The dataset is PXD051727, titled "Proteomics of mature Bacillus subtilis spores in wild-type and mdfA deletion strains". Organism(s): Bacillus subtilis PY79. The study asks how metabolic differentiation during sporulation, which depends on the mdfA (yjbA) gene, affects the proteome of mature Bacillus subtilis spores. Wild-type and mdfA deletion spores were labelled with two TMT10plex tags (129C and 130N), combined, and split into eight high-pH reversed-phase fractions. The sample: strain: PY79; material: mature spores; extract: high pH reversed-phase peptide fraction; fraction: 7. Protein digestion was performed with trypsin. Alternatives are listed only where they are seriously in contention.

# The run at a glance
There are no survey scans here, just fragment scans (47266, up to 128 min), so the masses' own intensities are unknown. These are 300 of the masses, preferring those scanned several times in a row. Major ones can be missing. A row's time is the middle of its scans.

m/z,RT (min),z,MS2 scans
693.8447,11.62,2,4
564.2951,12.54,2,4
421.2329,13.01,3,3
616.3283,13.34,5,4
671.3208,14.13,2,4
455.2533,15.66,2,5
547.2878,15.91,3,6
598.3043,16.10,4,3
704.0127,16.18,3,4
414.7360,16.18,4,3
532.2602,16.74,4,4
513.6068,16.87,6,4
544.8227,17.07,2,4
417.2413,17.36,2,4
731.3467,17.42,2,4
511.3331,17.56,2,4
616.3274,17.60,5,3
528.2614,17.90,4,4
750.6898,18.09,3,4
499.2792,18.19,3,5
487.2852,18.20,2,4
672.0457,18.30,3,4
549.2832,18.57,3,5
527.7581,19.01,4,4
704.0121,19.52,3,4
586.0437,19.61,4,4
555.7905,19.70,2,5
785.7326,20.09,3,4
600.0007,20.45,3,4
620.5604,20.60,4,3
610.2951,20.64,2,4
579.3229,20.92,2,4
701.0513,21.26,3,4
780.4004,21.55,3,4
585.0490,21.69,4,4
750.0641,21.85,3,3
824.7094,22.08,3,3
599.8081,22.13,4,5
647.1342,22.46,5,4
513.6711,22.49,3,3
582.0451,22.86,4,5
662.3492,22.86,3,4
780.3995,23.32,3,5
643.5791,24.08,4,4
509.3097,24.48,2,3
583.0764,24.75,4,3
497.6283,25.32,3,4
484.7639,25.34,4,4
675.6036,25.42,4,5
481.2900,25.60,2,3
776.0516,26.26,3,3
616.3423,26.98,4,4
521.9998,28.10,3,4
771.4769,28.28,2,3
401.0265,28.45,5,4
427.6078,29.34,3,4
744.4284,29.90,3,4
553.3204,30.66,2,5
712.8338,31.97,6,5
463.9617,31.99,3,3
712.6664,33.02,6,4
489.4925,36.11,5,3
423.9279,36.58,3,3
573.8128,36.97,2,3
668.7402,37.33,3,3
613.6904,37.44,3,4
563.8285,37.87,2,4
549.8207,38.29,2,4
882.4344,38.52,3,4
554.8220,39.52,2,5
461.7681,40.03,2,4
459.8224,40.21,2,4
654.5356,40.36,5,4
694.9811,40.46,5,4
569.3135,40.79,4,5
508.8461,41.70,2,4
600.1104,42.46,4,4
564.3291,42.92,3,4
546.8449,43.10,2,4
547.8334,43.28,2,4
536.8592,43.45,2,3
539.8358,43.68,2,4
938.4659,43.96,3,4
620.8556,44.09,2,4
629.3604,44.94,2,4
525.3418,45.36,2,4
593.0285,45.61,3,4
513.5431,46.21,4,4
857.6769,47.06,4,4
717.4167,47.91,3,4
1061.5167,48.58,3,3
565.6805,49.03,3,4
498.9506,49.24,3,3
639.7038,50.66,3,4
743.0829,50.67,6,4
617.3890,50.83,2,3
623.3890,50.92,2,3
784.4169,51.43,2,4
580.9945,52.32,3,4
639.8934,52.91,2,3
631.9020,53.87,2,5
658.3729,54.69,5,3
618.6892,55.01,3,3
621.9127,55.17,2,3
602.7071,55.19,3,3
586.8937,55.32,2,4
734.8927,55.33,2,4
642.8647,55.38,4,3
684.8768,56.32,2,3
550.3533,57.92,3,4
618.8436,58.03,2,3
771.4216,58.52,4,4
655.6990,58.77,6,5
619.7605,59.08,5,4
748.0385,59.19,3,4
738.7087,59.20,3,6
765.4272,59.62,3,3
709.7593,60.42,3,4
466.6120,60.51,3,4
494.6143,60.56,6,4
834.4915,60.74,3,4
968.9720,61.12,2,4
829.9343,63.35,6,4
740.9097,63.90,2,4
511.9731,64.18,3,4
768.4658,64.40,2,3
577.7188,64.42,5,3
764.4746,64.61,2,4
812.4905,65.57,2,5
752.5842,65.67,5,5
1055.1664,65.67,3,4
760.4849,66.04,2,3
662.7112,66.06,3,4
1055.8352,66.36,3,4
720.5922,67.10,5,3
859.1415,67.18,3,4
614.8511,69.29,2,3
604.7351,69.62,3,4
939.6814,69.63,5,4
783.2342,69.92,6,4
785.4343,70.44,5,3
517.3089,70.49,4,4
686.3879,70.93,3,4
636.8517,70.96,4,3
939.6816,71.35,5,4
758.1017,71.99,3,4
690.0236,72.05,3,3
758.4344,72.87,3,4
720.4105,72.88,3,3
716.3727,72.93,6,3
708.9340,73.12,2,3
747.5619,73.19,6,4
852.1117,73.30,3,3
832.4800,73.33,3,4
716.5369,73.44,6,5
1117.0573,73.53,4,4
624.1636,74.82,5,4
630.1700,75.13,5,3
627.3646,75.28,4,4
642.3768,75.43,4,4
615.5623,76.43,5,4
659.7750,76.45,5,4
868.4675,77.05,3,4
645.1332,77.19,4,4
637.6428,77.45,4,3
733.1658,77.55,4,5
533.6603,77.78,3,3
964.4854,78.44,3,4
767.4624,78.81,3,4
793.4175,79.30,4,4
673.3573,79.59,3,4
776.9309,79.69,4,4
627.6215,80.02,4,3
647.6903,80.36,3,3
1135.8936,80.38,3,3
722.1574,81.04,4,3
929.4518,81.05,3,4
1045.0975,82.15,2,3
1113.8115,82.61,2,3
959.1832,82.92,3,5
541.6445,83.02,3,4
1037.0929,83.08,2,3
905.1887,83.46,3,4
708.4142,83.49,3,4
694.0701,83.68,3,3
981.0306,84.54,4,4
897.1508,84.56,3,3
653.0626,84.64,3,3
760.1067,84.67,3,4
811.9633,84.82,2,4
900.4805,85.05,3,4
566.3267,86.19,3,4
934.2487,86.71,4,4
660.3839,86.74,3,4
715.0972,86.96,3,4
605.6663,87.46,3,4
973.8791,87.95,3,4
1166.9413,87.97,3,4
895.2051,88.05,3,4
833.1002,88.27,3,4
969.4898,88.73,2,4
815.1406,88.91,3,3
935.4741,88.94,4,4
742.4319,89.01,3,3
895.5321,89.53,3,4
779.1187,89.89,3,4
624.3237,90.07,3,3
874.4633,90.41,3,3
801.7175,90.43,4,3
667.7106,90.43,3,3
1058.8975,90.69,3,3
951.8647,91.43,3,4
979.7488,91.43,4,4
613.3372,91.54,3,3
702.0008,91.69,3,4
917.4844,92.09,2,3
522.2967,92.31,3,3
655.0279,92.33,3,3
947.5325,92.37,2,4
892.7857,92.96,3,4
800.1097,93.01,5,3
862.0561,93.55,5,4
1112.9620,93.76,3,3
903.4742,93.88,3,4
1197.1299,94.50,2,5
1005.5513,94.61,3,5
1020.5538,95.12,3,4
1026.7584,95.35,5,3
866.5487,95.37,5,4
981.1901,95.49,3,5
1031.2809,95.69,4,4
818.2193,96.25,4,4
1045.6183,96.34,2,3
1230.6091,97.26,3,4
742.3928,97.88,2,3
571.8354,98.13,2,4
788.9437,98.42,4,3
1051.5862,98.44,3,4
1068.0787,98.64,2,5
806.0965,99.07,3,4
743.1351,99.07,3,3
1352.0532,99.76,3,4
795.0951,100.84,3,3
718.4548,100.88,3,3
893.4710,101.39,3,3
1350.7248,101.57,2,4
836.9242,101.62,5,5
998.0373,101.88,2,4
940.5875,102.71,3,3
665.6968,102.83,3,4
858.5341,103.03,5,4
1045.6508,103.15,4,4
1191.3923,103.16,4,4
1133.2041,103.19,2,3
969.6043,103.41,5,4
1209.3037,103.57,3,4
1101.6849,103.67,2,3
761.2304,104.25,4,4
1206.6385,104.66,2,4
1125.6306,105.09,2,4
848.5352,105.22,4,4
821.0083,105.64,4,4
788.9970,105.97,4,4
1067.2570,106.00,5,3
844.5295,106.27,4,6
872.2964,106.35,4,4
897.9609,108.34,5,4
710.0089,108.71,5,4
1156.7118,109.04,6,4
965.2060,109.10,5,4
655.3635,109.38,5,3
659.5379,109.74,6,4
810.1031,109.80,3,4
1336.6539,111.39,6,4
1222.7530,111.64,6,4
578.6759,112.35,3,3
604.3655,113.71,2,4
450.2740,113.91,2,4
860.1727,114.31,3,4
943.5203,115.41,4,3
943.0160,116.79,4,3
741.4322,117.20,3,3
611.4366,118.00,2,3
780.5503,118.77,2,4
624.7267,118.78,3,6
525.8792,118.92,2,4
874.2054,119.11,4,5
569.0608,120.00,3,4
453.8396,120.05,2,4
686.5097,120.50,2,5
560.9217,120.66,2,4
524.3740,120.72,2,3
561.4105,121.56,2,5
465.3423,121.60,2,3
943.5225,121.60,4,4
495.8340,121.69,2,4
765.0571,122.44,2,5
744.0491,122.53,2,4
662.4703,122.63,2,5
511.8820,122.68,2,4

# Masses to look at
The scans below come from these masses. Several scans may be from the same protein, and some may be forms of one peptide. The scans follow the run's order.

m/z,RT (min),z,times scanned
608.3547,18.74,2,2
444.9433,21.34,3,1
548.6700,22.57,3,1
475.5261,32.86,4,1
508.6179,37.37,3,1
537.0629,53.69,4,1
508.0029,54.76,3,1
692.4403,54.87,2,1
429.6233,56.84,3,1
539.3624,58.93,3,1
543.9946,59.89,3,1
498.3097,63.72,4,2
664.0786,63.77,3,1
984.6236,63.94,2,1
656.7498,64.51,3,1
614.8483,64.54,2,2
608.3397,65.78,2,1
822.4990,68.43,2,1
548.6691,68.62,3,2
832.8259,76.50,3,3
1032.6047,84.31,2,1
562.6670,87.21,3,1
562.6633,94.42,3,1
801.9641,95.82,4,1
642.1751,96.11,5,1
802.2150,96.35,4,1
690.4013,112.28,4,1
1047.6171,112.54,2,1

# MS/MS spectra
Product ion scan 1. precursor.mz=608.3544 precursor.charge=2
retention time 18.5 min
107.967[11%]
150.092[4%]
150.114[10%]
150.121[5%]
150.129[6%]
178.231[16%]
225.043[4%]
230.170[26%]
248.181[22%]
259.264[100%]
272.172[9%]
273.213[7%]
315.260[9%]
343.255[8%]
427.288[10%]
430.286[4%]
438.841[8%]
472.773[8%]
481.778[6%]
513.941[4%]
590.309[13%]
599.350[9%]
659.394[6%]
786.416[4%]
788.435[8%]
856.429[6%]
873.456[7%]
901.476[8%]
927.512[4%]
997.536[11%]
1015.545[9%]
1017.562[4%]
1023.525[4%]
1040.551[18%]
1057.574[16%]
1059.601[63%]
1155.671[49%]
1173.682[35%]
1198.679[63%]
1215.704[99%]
Call: (tmt)-LSGTAERPR (highly likely)
From: Large ribosomal subunit protein uL18 (rplR, P46899)
Labelled peaks: 272.17 is y2, 786.42 is y7, 873.46 is y8, 343.26 is b1, 430.29 is b2, 659.39 is b5, 788.44 is b6, 472.77 is b7^2+, 856.43 is y8-17, 927.51 is b7-17, 315.26 is a1, 599.35 is precursor-18^2+, 1215.70 is precursor, 230.17 is cleaved tag

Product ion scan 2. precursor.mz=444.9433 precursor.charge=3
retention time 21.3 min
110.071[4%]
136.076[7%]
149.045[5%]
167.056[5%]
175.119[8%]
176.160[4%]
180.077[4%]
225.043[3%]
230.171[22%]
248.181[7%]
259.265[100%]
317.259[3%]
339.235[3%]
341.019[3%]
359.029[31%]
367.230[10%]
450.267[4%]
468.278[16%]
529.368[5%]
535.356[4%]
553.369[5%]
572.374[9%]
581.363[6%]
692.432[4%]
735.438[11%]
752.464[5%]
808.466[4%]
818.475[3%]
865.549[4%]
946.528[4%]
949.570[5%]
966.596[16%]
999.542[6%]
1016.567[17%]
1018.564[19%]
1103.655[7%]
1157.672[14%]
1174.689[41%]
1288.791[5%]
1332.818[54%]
Call: (tmt)-HTLYGK(tmt)R (almost certain)
From: Small ribosomal subunit protein uS17 (rpsQ, P12874)
Labelled peaks: 175.12 is y1, 752.46 is y4, 865.55 is y5, 966.60 is y6, 367.23 is b1, 468.28 is b2, 581.36 is b3, 572.37 is y3-17, 735.44 is y4-17, 949.57 is y6-17, 450.27 is b2-18, 339.24 is a1, 553.37 is a3, 1332.82 is precursor, 110.07 is Imm-H, 136.08 is Imm-Y, 230.17 is cleaved tag

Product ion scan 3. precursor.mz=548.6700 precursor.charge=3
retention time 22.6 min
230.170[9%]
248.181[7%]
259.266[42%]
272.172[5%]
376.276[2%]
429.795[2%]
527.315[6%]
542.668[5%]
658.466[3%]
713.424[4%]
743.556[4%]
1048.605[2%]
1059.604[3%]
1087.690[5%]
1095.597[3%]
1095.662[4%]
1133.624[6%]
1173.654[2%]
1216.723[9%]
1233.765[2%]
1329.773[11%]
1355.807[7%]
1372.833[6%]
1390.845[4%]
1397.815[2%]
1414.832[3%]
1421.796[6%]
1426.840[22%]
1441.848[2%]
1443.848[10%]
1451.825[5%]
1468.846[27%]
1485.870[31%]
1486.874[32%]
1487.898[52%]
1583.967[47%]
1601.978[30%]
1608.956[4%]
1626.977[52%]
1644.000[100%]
Against scan 1, this peptide measures about 428.29 Da heavier. Recurring here: that scan's y2. Shifted by that mass: scan 1's b5 to 1087.69 (b7 here), b6 to 1216.72 (b8 here).
Call: (tmt)-AK(tmt)LSGTAERPR (highly likely)
From: Large ribosomal subunit protein uL18 (rplR, P46899)
Labelled peaks: 272.17 is y2, 658.47 is b2, 429.80 is b4^2+, 1087.69 is b7, 1216.72 is b8, 1372.83 is b9, 1355.81 is b9-17, 743.56 is a3, 542.67 is precursor-18^3+, 1644.00 is precursor, 230.17 is cleaved tag

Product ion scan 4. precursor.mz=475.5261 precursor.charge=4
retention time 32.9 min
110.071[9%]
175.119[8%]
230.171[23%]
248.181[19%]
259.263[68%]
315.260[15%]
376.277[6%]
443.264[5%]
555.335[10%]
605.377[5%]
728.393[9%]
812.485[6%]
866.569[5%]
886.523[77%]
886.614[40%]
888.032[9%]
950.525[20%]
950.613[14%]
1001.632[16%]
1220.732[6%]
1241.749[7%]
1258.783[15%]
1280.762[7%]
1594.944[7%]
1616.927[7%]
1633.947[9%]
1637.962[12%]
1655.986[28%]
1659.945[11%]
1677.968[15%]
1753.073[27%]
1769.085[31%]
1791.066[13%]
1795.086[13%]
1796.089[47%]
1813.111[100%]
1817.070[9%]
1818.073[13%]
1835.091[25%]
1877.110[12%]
Call: unknown

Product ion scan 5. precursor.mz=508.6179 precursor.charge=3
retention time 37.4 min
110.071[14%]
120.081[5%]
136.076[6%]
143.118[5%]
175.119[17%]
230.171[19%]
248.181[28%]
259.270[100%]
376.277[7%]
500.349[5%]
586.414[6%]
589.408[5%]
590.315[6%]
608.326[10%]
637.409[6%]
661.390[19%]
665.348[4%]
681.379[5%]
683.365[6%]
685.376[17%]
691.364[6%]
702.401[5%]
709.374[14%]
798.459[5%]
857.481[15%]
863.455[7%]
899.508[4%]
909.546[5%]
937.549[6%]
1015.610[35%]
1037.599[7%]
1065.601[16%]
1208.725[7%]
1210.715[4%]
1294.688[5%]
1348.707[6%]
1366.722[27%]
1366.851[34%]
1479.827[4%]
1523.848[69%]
Call: (tmt)-GYGTTLGNSLRR (highly likely)
From: DNA-directed RNA polymerase subunit alpha (rpoA, P20429)
Labelled peaks: 175.12 is y1, 702.40 is y6, 608.33 is b4, 709.37 is b5, 685.38 is y6-17, 798.46 is y7-17, 899.51 is y8-17, 590.32 is b4-18, 691.36 is b5-18, 681.38 is a5, 1523.85 is precursor, 136.08 is Imm-Y, 230.17 is cleaved tag

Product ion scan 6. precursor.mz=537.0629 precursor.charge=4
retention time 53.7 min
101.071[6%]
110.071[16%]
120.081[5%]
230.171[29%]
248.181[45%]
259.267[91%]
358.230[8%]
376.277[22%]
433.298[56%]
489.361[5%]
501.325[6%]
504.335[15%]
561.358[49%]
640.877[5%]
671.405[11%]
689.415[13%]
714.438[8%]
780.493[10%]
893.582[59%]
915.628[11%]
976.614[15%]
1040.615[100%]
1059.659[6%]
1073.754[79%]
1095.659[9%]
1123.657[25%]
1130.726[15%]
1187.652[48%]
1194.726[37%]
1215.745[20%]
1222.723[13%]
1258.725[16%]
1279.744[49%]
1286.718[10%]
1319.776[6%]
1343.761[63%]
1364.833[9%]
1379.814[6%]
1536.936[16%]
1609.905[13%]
Call: (tmt)-RPPTVIM(ox)M(ox)VGLQGAGK(tmt) (almost certain)
From: Signal recognition particle protein (ffh, P37105)
Labelled peaks: 376.28 is y1, 433.30 is y2, 504.34 is y3, 561.36 is y4, 689.42 is y5, 780.49 is b5, 893.58 is b6, 1040.62 is b7, 1187.65 is b8, 1286.72 is b9, 976.61 is b7-64, 1123.66 is b8-64, 1222.72 is b9-64, 1279.74 is b10-64, 1258.73 is a9, 101.07 is Imm-Q, 230.17 is cleaved tag

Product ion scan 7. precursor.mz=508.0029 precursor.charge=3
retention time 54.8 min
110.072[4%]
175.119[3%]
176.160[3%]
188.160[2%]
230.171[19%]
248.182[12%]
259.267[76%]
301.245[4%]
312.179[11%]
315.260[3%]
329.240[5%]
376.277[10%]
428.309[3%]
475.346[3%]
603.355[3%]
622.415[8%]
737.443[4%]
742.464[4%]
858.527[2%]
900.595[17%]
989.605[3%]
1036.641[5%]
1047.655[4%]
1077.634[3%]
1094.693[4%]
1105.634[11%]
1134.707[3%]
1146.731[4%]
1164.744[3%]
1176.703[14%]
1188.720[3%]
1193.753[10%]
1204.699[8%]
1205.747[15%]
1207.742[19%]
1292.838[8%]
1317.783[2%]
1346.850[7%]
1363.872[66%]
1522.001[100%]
Call: (tmt)-VVK(tmt)DFVK(tmt) (almost certain)
From: Signal recognition particle protein (ffh, P37105)
Labelled peaks: 376.28 is y1, 475.35 is y2, 622.42 is y3, 737.44 is y4, 1094.69 is y5, 329.24 is b1, 428.31 is b2, 900.60 is b4, 1047.66 is b5, 1146.73 is b6, 301.25 is a1, 1522.00 is precursor, 230.17 is cleaved tag

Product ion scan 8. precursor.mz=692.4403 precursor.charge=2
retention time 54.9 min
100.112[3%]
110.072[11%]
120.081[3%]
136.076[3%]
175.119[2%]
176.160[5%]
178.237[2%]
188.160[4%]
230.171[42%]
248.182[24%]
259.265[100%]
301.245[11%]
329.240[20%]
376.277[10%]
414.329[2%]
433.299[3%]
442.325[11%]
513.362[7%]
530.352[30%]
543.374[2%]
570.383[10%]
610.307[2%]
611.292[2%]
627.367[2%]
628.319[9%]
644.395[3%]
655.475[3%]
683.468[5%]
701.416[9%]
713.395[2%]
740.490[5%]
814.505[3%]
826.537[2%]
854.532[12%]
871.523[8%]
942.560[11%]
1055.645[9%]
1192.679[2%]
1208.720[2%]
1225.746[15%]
Call: (tmt)-VIAGLGNPGK(tmt) (almost certain)
From: Peptidyl-tRNA hydrolase (pth, P37470)
Labelled peaks: 376.28 is y1, 433.30 is y2, 530.35 is y3, 644.40 is y4, 701.42 is y5, 814.51 is y6, 871.52 is y7, 942.56 is y8, 1055.65 is y9, 329.24 is b1, 442.33 is b2, 513.36 is b3, 570.38 is b4, 683.47 is b5, 740.49 is b6, 854.53 is b7, 627.37 is y4-17, 301.25 is a1, 414.33 is a2, 655.48 is a5, 826.54 is a7, 230.17 is cleaved tag

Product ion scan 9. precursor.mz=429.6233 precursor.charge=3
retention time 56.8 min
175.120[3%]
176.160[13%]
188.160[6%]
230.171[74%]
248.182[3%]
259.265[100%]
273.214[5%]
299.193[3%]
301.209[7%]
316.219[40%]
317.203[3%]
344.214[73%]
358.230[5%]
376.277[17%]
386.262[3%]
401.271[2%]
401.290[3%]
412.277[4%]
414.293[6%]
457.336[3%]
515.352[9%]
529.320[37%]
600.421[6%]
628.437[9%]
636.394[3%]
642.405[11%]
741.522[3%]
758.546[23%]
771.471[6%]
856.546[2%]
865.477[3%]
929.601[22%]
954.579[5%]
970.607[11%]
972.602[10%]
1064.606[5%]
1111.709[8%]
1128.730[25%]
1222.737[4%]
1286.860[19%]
Call: (tmt)-LAN(deam)LLRK(tmt) (almost certain)
From: Signal recognition particle protein (ffh, P37105)
Labelled peaks: 376.28 is y1, 758.55 is y4, 414.29 is b2, 529.32 is b3, 642.41 is b4, 515.35 is y2-17, 628.44 is y3-17, 741.52 is y4-17, 856.55 is y5-17, 1286.86 is precursor, 230.17 is cleaved tag

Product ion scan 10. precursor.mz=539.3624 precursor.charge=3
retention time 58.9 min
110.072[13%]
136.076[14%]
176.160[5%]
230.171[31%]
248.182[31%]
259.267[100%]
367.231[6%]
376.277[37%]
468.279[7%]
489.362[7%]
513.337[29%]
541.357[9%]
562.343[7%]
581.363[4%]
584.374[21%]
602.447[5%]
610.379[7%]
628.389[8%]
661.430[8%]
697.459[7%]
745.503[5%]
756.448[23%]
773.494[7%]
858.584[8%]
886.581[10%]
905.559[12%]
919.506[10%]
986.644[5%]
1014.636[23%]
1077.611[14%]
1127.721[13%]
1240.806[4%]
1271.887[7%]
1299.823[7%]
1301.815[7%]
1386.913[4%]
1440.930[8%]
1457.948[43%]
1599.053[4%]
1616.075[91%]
Call: (tmt)-DK(tmt)ALQLIK(tmt) (almost certain)
From: Uncharacterized membrane protein YfkQ (yfkQ, O34486)
Labelled peaks: 376.28 is y1, 489.36 is y2, 602.45 is y3, 1271.89 is y7, 773.49 is b3, 886.58 is b4, 1014.64 is b5, 1127.72 is b6, 1240.81 is b7, 745.50 is a3, 858.58 is a4, 986.64 is a5, 1616.08 is precursor, 230.17 is cleaved tag
Apparently also in the isolation window: (tmt)-TPLSQYLAHK(tmt)/3 at m/z 539.32, with 513.34 is y2, 541.36 is b3, 584.37 is y3, 628.39 is b4, 697.46 is y4, 756.45 is b5, 919.51 is b6

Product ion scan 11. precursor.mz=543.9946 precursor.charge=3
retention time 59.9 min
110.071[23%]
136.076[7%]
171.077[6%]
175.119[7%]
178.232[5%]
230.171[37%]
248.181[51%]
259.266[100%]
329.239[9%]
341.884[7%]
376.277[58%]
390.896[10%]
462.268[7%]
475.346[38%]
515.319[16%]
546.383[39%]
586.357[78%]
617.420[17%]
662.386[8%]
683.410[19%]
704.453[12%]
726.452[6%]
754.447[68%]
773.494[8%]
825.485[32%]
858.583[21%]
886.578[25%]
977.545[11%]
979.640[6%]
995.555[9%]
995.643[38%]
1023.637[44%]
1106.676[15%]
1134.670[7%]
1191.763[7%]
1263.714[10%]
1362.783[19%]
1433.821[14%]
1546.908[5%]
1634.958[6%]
Call: (tmt)-VWAPAATSAAVK(tmt) (almost certain)
From: Pullulanase (amyX, C0SPA0)
Labelled peaks: 376.28 is y1, 475.35 is y2, 546.38 is y3, 617.42 is y4, 704.45 is y5, 329.24 is b1, 515.32 is b2, 586.36 is b3, 683.41 is b4, 754.45 is b5, 825.49 is b6, 995.56 is b8-18, 726.45 is a5, 230.17 is cleaved tag

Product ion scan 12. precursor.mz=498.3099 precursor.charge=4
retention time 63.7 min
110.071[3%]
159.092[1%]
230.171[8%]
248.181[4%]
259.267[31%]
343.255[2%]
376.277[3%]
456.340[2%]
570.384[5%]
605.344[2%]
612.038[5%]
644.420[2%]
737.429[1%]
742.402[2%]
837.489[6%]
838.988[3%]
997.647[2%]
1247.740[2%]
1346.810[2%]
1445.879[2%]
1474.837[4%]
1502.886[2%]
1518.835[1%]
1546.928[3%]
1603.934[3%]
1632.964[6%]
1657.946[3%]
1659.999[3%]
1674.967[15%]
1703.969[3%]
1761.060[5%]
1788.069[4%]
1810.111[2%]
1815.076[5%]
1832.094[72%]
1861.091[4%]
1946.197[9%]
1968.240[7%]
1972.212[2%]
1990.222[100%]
Call: (tmt)-TITVVVETYK(tmt)K(tmt) with a sodium ion in place of a proton (+21.982 Da); the site is not settled (about even)
From: Small ribosomal subunit protein uS17 (rpsQ, P12874), if the peptide is right
Labelled peaks: 376.28 is y1, 997.65 is y4, 1247.74 is y6, 1346.81 is y7, 1445.88 is y8, 1546.93 is y9, 1660.00 is y10, 644.42 is b4, 1990.22 is precursor, 230.17 is cleaved tag

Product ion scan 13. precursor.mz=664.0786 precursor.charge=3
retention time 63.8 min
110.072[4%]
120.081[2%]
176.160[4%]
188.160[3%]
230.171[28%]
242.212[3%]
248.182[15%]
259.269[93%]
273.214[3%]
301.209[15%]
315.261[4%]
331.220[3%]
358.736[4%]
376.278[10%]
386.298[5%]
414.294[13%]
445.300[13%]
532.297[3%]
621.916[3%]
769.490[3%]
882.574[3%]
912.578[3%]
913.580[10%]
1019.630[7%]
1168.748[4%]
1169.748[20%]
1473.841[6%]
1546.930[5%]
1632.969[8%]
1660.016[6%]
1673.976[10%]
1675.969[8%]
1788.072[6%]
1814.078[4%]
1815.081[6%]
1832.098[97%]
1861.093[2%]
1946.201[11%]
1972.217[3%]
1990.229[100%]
Call: no peptide assigned

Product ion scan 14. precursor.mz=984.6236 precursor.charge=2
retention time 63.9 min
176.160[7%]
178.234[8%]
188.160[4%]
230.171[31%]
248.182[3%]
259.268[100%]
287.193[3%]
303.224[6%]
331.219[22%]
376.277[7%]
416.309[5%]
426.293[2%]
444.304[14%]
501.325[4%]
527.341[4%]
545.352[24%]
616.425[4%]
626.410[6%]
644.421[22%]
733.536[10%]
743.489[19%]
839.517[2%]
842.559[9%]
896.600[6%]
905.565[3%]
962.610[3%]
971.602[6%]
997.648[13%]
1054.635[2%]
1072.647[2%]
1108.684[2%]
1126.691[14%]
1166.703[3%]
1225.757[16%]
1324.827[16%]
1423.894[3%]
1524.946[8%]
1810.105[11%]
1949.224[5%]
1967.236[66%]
Call: (tmt)-TITVVVETYK(tmt)K(tmt) (almost certain)
From: Small ribosomal subunit protein uS17 (rpsQ, P12874)
Labelled peaks: 376.28 is y1, 733.54 is y2, 896.60 is y3, 997.65 is y4, 1126.69 is y5, 1225.76 is y6, 1324.83 is y7, 1423.89 is y8, 1524.95 is y9, 331.22 is b1, 444.30 is b2, 545.35 is b3, 644.42 is b4, 743.49 is b5, 842.56 is b6, 971.60 is b7, 1072.65 is b8, 1108.68 is y5-18, 426.29 is b2-18, 527.34 is b3-18, 626.41 is b4-18, 1054.64 is b8-18, 303.22 is a1, 416.31 is a2, 616.43 is a4, 230.17 is cleaved tag

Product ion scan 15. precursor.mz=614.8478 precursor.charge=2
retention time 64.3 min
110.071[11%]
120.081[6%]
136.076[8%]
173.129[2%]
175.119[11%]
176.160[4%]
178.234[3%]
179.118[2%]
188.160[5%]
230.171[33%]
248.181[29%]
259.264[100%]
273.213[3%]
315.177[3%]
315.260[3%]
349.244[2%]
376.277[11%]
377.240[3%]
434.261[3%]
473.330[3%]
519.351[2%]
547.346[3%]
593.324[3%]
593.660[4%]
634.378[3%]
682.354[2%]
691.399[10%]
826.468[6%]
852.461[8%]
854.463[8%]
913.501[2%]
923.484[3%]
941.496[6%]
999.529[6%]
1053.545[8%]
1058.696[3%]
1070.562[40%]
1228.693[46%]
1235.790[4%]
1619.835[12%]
Call: (tmt)-FGLSGYSLR (almost certain)
From: Three component toxin-antitoxin-antitoxin system antitoxin SpoIISC (spoIISC, A0A8I1WGL5)
Labelled peaks: 175.12 is y1, 682.35 is y6, 852.46 is y8, 377.24 is b1, 434.26 is b2, 547.35 is b3, 634.38 is b4, 691.40 is b5, 854.46 is b6, 941.50 is b7, 923.48 is b7-18, 349.24 is a1, 519.35 is a3, 826.47 is a6, 913.50 is a7, 1228.69 is precursor, 120.08 is Imm-F, 136.08 is Imm-Y, 230.17 is cleaved tag

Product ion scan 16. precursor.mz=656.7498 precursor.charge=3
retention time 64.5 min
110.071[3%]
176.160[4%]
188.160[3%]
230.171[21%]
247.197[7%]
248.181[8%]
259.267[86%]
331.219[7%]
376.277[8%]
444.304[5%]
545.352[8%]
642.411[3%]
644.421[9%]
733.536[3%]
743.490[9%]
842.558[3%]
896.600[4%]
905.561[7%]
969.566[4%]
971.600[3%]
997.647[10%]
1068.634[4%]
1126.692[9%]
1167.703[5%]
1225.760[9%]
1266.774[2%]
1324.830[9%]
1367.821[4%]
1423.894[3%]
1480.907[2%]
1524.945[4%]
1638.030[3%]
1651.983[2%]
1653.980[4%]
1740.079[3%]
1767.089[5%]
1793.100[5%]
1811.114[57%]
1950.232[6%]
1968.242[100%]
The same neutral mass as scan 14, in a different charge state. The peaks in common include that scan's y2, y3, y4, y5, y6, y7, y8 and y9.
Call: (tmt)-TITVVVETYK(tmt)K(tmt) (almost certain)
From: Small ribosomal subunit protein uS17 (rpsQ, P12874)
Labelled peaks: 376.28 is y1, 733.54 is y2, 896.60 is y3, 997.65 is y4, 1126.69 is y5, 1225.76 is y6, 1324.83 is y7, 1423.89 is y8, 1524.95 is y9, 1638.03 is y10, 331.22 is b1, 444.30 is b2, 545.35 is b3, 644.42 is b4, 743.49 is b5, 842.56 is b6, 971.60 is b7, 1968.24 is precursor, 230.17 is cleaved tag

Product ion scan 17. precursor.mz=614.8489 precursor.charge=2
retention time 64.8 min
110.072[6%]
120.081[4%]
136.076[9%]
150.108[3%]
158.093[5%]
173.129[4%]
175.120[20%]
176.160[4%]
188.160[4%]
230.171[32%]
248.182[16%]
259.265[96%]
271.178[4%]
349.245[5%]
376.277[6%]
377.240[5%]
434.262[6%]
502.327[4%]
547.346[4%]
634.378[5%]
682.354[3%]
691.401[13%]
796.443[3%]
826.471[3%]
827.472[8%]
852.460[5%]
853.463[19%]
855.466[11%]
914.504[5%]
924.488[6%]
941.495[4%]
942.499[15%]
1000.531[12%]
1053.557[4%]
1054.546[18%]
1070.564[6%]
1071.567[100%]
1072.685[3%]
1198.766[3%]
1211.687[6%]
The same precursor as scan 15. Recurring here: that scan's b2, b3, b4, b5, b7, y1, y6 and y8.
Call: (tmt)-FGLSGYSLR (almost certain)
From: Three component toxin-antitoxin-antitoxin system antitoxin SpoIISC (spoIISC, A0A8I1WGL5)
Labelled peaks: 175.12 is y1, 682.35 is y6, 852.46 is y8, 377.24 is b1, 434.26 is b2, 547.35 is b3, 634.38 is b4, 691.40 is b5, 941.50 is b7, 158.09 is y1-17, 271.18 is y2-17, 349.25 is a1, 120.08 is Imm-F, 136.08 is Imm-Y, 230.17 is cleaved tag

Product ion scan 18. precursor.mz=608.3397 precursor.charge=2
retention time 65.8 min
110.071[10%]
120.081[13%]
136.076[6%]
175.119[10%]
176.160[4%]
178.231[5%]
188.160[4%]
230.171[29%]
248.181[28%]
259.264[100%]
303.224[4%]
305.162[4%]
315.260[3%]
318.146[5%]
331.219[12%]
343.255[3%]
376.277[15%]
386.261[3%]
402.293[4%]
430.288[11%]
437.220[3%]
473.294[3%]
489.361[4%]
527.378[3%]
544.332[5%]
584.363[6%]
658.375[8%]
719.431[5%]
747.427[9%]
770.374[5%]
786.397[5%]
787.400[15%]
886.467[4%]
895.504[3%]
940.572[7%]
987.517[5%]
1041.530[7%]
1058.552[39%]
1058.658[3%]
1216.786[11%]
Call: (tmt)-TVPGYFFR (almost certain)
From: Pullulanase (amyX, C0SPA0)
Labelled peaks: 175.12 is y1, 786.40 is y6, 331.22 is b1, 430.29 is b2, 584.36 is b4, 747.43 is b5, 305.16 is y2-17, 303.22 is a1, 402.29 is a2, 719.43 is a5, 318.15 is internal-PGY, 120.08 is Imm-F, 136.08 is Imm-Y, 230.17 is cleaved tag

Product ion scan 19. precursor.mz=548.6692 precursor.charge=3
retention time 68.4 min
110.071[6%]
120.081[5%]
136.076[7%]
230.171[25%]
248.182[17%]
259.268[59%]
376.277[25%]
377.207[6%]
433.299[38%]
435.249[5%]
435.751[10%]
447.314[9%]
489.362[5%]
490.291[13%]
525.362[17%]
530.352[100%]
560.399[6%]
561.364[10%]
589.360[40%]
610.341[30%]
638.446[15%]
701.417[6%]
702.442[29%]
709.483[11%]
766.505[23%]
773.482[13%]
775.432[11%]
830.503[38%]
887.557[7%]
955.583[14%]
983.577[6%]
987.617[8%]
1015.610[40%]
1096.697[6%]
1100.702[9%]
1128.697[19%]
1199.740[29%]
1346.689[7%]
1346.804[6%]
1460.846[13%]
Relative to scan 8, the neutral mass is about 260.12 Da heavier. The peaks in common include scan 8's y1, y2, y3 and y5. Moved by the same mass: that scan's b1 to 589.36 (b3 here), b2 to 702.44 (b4 here), b3 to 773.48 (b5 here), b4 to 830.50 (b6 here).
Call: (tmt)-M(ox)LVIAGLGNPGK(tmt) (almost certain)
From: Peptidyl-tRNA hydrolase (pth, P37470)
Labelled peaks: 376.28 is y1, 433.30 is y2, 530.35 is y3, 701.42 is y5, 377.21 is b1, 490.29 is b2, 589.36 is b3, 702.44 is b4, 773.48 is b5, 830.50 is b6, 525.36 is b3-64, 638.45 is b4-64, 709.48 is b5-64, 766.51 is b6-64, 561.36 is a3, 230.17 is cleaved tag

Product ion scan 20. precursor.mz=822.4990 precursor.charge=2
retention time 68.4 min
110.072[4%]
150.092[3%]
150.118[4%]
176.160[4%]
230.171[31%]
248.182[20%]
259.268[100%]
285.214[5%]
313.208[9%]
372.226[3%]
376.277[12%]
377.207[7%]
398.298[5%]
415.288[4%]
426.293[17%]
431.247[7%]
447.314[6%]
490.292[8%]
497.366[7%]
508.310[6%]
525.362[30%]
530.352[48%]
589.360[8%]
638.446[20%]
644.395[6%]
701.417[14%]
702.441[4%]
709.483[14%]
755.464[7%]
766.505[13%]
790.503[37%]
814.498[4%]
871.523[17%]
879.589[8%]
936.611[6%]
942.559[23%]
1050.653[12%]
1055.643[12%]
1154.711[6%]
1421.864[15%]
The same neutral mass as scan 19, at another charge and at about the same time. Shared peaks include that scan's b1, b2, b3, b4, y1, y3 and y5.
Call: (tmt)-M(ox)LVIAGLGNPGK(tmt) (almost certain)
From: Peptidyl-tRNA hydrolase (pth, P37470)
Labelled peaks: 376.28 is y1, 530.35 is y3, 644.40 is y4, 701.42 is y5, 814.50 is y6, 871.52 is y7, 942.56 is y8, 1055.64 is y9, 1154.71 is y10, 377.21 is b1, 490.29 is b2, 589.36 is b3, 702.44 is b4, 415.29 is y2-18, 426.29 is b2-64, 525.36 is b3-64, 638.45 is b4-64, 709.48 is b5-64, 766.51 is b6-64, 879.59 is b7-64, 936.61 is b8-64, 1050.65 is b9-64, 790.50 is precursor-64^2+, 230.17 is cleaved tag

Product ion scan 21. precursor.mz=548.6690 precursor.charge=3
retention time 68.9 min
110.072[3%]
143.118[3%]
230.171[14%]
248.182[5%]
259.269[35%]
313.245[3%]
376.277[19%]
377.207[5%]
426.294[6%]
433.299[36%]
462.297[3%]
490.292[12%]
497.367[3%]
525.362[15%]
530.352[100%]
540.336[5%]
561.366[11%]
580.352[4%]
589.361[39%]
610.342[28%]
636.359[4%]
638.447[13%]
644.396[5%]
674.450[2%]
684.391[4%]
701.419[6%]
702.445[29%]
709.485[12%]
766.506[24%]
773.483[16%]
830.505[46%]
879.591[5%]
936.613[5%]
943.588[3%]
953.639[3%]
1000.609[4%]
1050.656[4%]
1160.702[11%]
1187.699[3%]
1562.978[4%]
The same precursor as scan 19. The peaks in common include scan 19's b3, b4, b5, b6, y1, y2, y3 and y5.
Call: (tmt)-M(ox)LVIAGLGNPGK(tmt) (almost certain)
From: Peptidyl-tRNA hydrolase (pth, P37470)
Labelled peaks: 376.28 is y1, 433.30 is y2, 530.35 is y3, 644.40 is y4, 701.42 is y5, 377.21 is b1, 490.29 is b2, 589.36 is b3, 702.45 is b4, 773.48 is b5, 830.51 is b6, 943.59 is b7, 1000.61 is b8, 684.39 is y5-17, 426.29 is b2-64, 525.36 is b3-64, 638.45 is b4-64, 709.49 is b5-64, 766.51 is b6-64, 879.59 is b7-64, 936.61 is b8-64, 1050.66 is b9-64, 462.30 is a2, 561.37 is a3, 674.45 is a4, 230.17 is cleaved tag

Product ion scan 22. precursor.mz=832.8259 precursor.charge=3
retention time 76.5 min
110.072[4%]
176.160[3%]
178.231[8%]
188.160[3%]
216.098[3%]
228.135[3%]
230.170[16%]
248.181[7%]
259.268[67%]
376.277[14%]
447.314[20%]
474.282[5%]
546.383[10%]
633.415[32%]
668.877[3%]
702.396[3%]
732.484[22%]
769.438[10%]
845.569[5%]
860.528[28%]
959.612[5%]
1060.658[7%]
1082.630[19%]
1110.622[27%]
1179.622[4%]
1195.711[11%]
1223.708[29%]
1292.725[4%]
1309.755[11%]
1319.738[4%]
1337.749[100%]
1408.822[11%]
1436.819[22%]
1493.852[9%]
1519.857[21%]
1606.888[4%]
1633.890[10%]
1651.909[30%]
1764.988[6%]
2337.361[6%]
Call: (tmt)-ASK(tmt)DSYLNVTNIVSVAK(tmt) (almost certain)
From: Biotin carboxylase 1 (accC1, P49787)
Labelled peaks: 376.28 is y1, 447.31 is y2, 546.38 is y3, 633.42 is y4, 732.48 is y5, 845.57 is y6, 959.61 is y7, 1060.66 is y8, 860.53 is b4, 474.28 is b5^2+, 1110.62 is b6, 1223.71 is b7, 1337.75 is b8, 1436.82 is b9, 769.44 is b10^2+, 1651.91 is b11, 1764.99 is b12, 1319.74 is b8-18, 1519.86 is b10-18, 1633.89 is b11-18, 1082.63 is a6, 1195.71 is a7, 1309.76 is a8, 1408.82 is a9, 216.10 is internal-TN, 228.14 is internal-LN, 230.17 is cleaved tag

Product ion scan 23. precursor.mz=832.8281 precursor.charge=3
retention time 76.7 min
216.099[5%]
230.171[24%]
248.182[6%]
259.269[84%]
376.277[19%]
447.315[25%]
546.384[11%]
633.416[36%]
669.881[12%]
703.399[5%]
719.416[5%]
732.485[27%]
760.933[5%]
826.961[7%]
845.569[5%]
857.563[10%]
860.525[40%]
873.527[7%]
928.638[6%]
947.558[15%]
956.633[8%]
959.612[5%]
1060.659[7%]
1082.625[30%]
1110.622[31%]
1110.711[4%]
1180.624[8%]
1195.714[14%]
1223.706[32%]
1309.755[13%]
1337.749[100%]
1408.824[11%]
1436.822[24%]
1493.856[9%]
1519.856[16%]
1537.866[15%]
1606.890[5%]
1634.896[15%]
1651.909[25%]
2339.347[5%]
Same precursor as scan 22 and at about the same time. Recurring here: scan 22's y1, y2, y3, y4, y5, y6, y7 and y8.
Call: (tmt)-ASK(tmt)DSYLNVTNIVSVAK(tmt) (almost certain)
From: Biotin carboxylase 1 (accC1, P49787)
Labelled peaks: 376.28 is y1, 447.32 is y2, 546.38 is y3, 633.42 is y4, 732.49 is y5, 845.57 is y6, 959.61 is y7, 1060.66 is y8, 860.53 is b4, 947.56 is b5, 1110.62 is b6, 1223.71 is b7, 1337.75 is b8, 1436.82 is b9, 1537.87 is b10, 1651.91 is b11, 1519.86 is b10-18, 1634.90 is b11-17, 1082.63 is a6, 1195.71 is a7, 1309.76 is a8, 1408.82 is a9, 216.10 is internal-TN, 230.17 is cleaved tag
Apparently also in the isolation window: (tmt)-K(tmt)GVNVPGVSVNLPGITEK(tmt)/3 at m/z 832.51, with 857.56 is b4, 873.53 is y6, 956.63 is b5, 1110.71 is b7

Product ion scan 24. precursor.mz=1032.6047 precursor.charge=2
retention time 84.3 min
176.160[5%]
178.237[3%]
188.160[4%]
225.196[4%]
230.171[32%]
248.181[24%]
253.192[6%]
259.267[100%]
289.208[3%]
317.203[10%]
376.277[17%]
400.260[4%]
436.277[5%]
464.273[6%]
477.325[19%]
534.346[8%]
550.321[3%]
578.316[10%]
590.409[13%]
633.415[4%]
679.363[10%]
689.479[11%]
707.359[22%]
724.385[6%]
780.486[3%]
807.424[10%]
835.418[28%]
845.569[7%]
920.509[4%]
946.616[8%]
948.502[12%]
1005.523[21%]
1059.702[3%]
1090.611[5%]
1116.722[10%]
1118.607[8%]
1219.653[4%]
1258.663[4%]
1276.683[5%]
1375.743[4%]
Call: (tmt)-SFNEQLGLTGVVLTK(tmt) (almost certain)
From: Signal recognition particle protein (ffh, P37105)
Labelled peaks: 376.28 is y1, 477.33 is y2, 590.41 is y3, 689.48 is y4, 845.57 is y6, 946.62 is y7, 1059.70 is y8, 1116.72 is y9, 317.20 is b1, 464.27 is b2, 578.32 is b3, 707.36 is b4, 835.42 is b5, 948.50 is b6, 1005.52 is b7, 1118.61 is b8, 1219.65 is b9, 1276.68 is b10, 1375.74 is b11, 1258.66 is b10-18, 289.21 is a1, 436.28 is a2, 550.32 is a3, 679.36 is a4, 807.42 is a5, 920.51 is a6, 1090.61 is a8, 230.17 is cleaved tag

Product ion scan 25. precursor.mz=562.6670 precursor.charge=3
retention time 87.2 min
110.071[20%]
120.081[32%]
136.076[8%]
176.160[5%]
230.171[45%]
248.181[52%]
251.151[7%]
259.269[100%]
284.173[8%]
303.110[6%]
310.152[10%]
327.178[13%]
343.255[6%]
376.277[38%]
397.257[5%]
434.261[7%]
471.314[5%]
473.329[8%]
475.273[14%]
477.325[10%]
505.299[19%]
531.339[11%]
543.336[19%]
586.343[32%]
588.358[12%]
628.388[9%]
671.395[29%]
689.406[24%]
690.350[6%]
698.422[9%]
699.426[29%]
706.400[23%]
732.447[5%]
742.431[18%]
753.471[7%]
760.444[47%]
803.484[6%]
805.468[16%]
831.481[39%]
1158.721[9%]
Call: (tmt)-VVDYVLGSFTK(tmt) (almost certain)
From: Peptidyl-tRNA hydrolase (pth, P37470)
Labelled peaks: 376.28 is y1, 477.33 is y2, 543.34 is b3, 706.40 is b4, 805.47 is b5, 120.08 is Imm-F, 136.08 is Imm-Y, 230.17 is cleaved tag

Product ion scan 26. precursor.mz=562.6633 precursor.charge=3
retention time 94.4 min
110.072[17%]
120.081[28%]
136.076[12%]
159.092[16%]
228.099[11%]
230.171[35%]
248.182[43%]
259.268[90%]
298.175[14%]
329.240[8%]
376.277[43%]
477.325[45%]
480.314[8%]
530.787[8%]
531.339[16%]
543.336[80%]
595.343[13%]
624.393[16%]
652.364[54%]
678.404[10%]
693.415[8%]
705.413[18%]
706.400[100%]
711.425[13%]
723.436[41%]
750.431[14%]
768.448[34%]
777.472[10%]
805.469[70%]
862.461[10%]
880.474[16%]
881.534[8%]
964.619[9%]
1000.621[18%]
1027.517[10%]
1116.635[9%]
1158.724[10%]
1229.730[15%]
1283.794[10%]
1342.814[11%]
The same precursor as scan 25, but 7 min later. Recurring here: that scan's b3, b4, b5, y1 and y2.
Call: (tmt)-VVDYVLGSFTK(tmt) (highly likely)
From: Peptidyl-tRNA hydrolase (pth, P37470)
Labelled peaks: 376.28 is y1, 477.33 is y2, 624.39 is y3, 711.43 is y4, 768.45 is y5, 881.53 is y6, 329.24 is b1, 543.34 is b3, 706.40 is b4, 805.47 is b5, 693.42 is y4-18, 750.43 is y5-18, 678.40 is a4, 777.47 is a5, 120.08 is Imm-F, 136.08 is Imm-Y, 230.17 is cleaved tag

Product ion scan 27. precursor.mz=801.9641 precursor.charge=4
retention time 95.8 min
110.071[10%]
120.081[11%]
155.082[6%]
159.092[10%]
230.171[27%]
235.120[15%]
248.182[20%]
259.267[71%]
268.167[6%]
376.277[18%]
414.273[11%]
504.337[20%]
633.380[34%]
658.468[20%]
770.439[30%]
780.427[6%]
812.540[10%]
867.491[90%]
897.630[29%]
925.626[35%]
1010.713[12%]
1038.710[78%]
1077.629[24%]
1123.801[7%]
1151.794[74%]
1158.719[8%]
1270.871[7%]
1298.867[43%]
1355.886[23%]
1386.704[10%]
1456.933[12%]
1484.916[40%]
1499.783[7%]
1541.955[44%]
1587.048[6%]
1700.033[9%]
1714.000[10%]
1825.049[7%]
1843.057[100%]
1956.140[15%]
Call: (tmt)-AK(tmt)PGILLFGEGWDLATPLPHEQK(tmt) (almost certain)
From: Pullulanase (amyX, C0SPA0)
Labelled peaks: 376.28 is y1, 504.34 is y2, 633.38 is y3, 770.44 is y4, 867.49 is y5, 1077.63 is y7, 658.47 is b2, 812.54 is b4, 925.63 is b5, 1038.71 is b6, 1151.79 is b7, 1298.87 is b8, 1355.89 is b9, 1484.92 is b10, 1541.96 is b11, 1843.06 is b13, 1956.14 is b14, 1825.05 is b13-18, 897.63 is a5, 1010.71 is a6, 1123.80 is a7, 1270.87 is a8, 1456.93 is a10, 155.08 is internal-PG, 235.12 is internal-PH, 268.17 is internal-PGI, 110.07 is Imm-H, 120.08 is Imm-F, 159.09 is Imm-W, 230.17 is cleaved tag

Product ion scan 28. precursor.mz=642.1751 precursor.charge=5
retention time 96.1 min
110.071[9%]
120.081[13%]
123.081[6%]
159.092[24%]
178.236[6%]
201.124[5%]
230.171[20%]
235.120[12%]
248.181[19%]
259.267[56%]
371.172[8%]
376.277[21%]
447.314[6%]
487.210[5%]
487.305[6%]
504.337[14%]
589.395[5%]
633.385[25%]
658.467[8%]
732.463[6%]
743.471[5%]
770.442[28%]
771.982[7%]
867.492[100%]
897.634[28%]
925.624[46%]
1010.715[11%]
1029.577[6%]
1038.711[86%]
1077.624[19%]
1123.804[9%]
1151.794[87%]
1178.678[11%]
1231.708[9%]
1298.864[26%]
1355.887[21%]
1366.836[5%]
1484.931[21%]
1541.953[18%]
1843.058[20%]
Call: (tmt)-AK(tmt)PGILLFGEGWDLATPLPHEQK(tmt) via the M+2 peak (almost certain)
From: Pullulanase (amyX, C0SPA0)
Labelled peaks: 376.28 is y1, 504.34 is y2, 633.39 is y3, 770.44 is y4, 867.49 is y5, 1077.62 is y7, 1178.68 is y8, 658.47 is b2, 925.62 is b5, 1038.71 is b6, 1151.79 is b7, 1298.86 is b8, 1355.89 is b9, 1484.93 is b10, 1541.95 is b11, 1843.06 is b13, 487.31 is y2-17, 1231.71 is y9-18, 897.63 is a5, 1010.72 is a6, 1123.80 is a7, 235.12 is internal-PH, 110.07 is Imm-H, 120.08 is Imm-F, 159.09 is Imm-W, 230.17 is cleaved tag

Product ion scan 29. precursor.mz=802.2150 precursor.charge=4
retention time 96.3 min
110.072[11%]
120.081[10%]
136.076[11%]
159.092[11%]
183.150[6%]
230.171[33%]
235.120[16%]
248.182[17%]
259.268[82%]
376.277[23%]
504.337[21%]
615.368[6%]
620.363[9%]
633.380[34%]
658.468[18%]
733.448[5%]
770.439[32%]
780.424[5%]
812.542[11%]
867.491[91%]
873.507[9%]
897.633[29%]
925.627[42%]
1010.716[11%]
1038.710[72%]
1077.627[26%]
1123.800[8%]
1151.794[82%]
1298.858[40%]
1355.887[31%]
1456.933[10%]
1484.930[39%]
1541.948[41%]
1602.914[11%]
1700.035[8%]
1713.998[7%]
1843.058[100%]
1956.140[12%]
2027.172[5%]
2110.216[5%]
Call: (tmt)-AK(tmt)PGILLFGEGWDLATPLPHEQK(tmt) via the M+1 peak (almost certain)
From: Pullulanase (amyX, C0SPA0)
Labelled peaks: 376.28 is y1, 504.34 is y2, 633.38 is y3, 770.44 is y4, 867.49 is y5, 1077.63 is y7, 658.47 is b2, 812.54 is b4, 925.63 is b5, 1038.71 is b6, 1151.79 is b7, 1298.86 is b8, 1355.89 is b9, 1484.93 is b10, 1541.95 is b11, 1843.06 is b13, 1956.14 is b14, 2027.17 is b15, 615.37 is y3-18, 2110.22 is b16-18, 897.63 is a5, 1010.72 is a6, 1123.80 is a7, 1456.93 is a10, 235.12 is internal-PH, 110.07 is Imm-H, 120.08 is Imm-F, 159.09 is Imm-W, 230.17 is cleaved tag

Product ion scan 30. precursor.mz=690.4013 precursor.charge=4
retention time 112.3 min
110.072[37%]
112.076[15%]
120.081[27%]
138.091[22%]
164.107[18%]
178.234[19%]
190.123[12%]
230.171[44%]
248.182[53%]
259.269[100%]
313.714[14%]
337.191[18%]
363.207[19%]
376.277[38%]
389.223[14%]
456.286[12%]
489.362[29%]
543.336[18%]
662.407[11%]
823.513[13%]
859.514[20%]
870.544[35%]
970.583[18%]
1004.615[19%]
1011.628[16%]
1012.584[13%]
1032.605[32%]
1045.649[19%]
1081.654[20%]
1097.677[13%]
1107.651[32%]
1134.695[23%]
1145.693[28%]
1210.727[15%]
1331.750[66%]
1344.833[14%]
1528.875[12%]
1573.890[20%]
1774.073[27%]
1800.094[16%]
Call: (tmt)-RALSEFVIEGIETTIPFHLK(tmt) (highly likely)
From: Biotin carboxylase 1 (accC1, P49787)
Labelled peaks: 376.28 is y1, 489.36 is y2, 313.71 is y3^2+, 870.54 is y5, 1032.61 is b7, 1145.69 is b8, 1331.75 is b10, 1573.89 is b12, 1004.62 is a7, 110.07 is Imm-H, 120.08 is Imm-F, 230.17 is cleaved tag

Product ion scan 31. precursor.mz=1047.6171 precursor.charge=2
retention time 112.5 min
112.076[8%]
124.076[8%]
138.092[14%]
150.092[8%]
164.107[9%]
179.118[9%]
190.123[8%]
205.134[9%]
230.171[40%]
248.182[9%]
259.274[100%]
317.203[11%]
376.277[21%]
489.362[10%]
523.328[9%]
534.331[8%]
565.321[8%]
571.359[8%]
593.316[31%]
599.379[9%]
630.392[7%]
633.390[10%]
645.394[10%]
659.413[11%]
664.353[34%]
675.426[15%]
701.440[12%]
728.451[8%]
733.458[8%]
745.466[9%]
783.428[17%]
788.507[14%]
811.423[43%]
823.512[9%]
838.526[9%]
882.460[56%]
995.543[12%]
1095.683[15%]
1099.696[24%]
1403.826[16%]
Call: (tmt)-SFEAFAIPTIIGEIK(tmt) (almost certain)
From: RNA polymerase sigma-B factor (sigB, P06574)
Labelled peaks: 376.28 is y1, 489.36 is y2, 675.43 is y4, 788.51 is y5, 1099.70 is y8, 317.20 is b1, 593.32 is b3, 664.35 is b4, 811.42 is b5, 882.46 is b6, 995.54 is b7, 565.32 is a3, 783.43 is a5, 230.17 is cleaved tag

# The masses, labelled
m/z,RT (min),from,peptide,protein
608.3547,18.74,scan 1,(tmt)-LSGTAERPR,rplR
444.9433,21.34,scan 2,(tmt)-HTLYGK(tmt)R,rpsQ
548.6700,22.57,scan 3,(tmt)-AK(tmt)LSGTAERPR,rplR
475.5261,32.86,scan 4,not assigned,-
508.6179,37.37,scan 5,(tmt)-GYGTTLGNSLRR,rpoA
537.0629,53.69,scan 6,(tmt)-RPPTVIM(ox)M(ox)VGLQGAGK(tmt),ffh
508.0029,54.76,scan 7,(tmt)-VVK(tmt)DFVK(tmt),ffh
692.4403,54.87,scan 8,(tmt)-VIAGLGNPGK(tmt),pth
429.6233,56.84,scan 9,(tmt)-LAN(deam)LLRK(tmt),ffh
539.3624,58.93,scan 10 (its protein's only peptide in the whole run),(tmt)-DK(tmt)ALQLIK(tmt),yfkQ (rests on one peptide)
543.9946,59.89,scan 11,(tmt)-VWAPAATSAAVK(tmt),amyX
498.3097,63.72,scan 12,"(tmt)-TITVVVETYK(tmt)K(tmt) plus a sodium ion in place of a proton (+21.982 Da), site not determined (only a guess)","rpsQ, if the peptide is right"
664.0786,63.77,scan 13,not assigned,-
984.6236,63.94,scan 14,(tmt)-TITVVVETYK(tmt)K(tmt),rpsQ
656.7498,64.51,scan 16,(tmt)-TITVVVETYK(tmt)K(tmt),rpsQ
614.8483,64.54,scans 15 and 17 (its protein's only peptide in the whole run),(tmt)-FGLSGYSLR,spoIISC (rests on one peptide)
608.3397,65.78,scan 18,(tmt)-TVPGYFFR,amyX
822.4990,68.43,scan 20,(tmt)-M(ox)LVIAGLGNPGK(tmt),pth
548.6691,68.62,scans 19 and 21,(tmt)-M(ox)LVIAGLGNPGK(tmt),pth
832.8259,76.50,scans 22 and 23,(tmt)-ASK(tmt)DSYLNVTNIVSVAK(tmt),accC1
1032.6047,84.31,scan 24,(tmt)-SFNEQLGLTGVVLTK(tmt),ffh
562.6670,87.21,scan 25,(tmt)-VVDYVLGSFTK(tmt),pth
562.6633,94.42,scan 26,(tmt)-VVDYVLGSFTK(tmt),pth
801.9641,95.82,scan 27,(tmt)-AK(tmt)PGILLFGEGWDLATPLPHEQK(tmt),amyX
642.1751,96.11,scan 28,(tmt)-AK(tmt)PGILLFGEGWDLATPLPHEQK(tmt) via the M+2 peak,amyX
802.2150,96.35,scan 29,(tmt)-AK(tmt)PGILLFGEGWDLATPLPHEQK(tmt) via the M+1 peak,amyX
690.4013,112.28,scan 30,(tmt)-RALSEFVIEGIETTIPFHLK(tmt),accC1
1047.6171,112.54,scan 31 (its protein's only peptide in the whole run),(tmt)-SFEAFAIPTIIGEIK(tmt),sigB (rests on one peptide)

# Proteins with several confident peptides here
- Scans 1 and 3: 2 peptides of Large ribosomal subunit protein uL18 (rplR, P46899). These scans cover residues 20-30 of its 120 residues.
- Scans 2, 14 and 16: 2 peptides of Small ribosomal subunit protein uS17 (rpsQ, P12874). These scans cover residues 22-39 of its 87 residues. Scan 12 may belong here too.
- Scans 6, 7, 9 and 24: 4 peptides of Signal recognition particle protein (ffh, P37105). These scans cover residues 48-54, 99-114, 121-127 and 236-250 of its 446 residues.
- Scans 8, 19, 20, 21, 25 and 26: 3 peptides of Peptidyl-tRNA hydrolase (pth, P37470). These scans cover residues 1-12 and 142-152 of its 188 residues.
- Scans 11, 18, 27, 28 and 29: 3 peptides of Pullulanase (amyX, C0SPA0). These scans cover residues 119-130, 352-359 and 426-448 of its 718 residues.
- Scans 22, 23 and 30: 2 peptides of Biotin carboxylase 1 (accC1, P49787). These scans cover residues 55-71 and 406-425 of its 450 residues.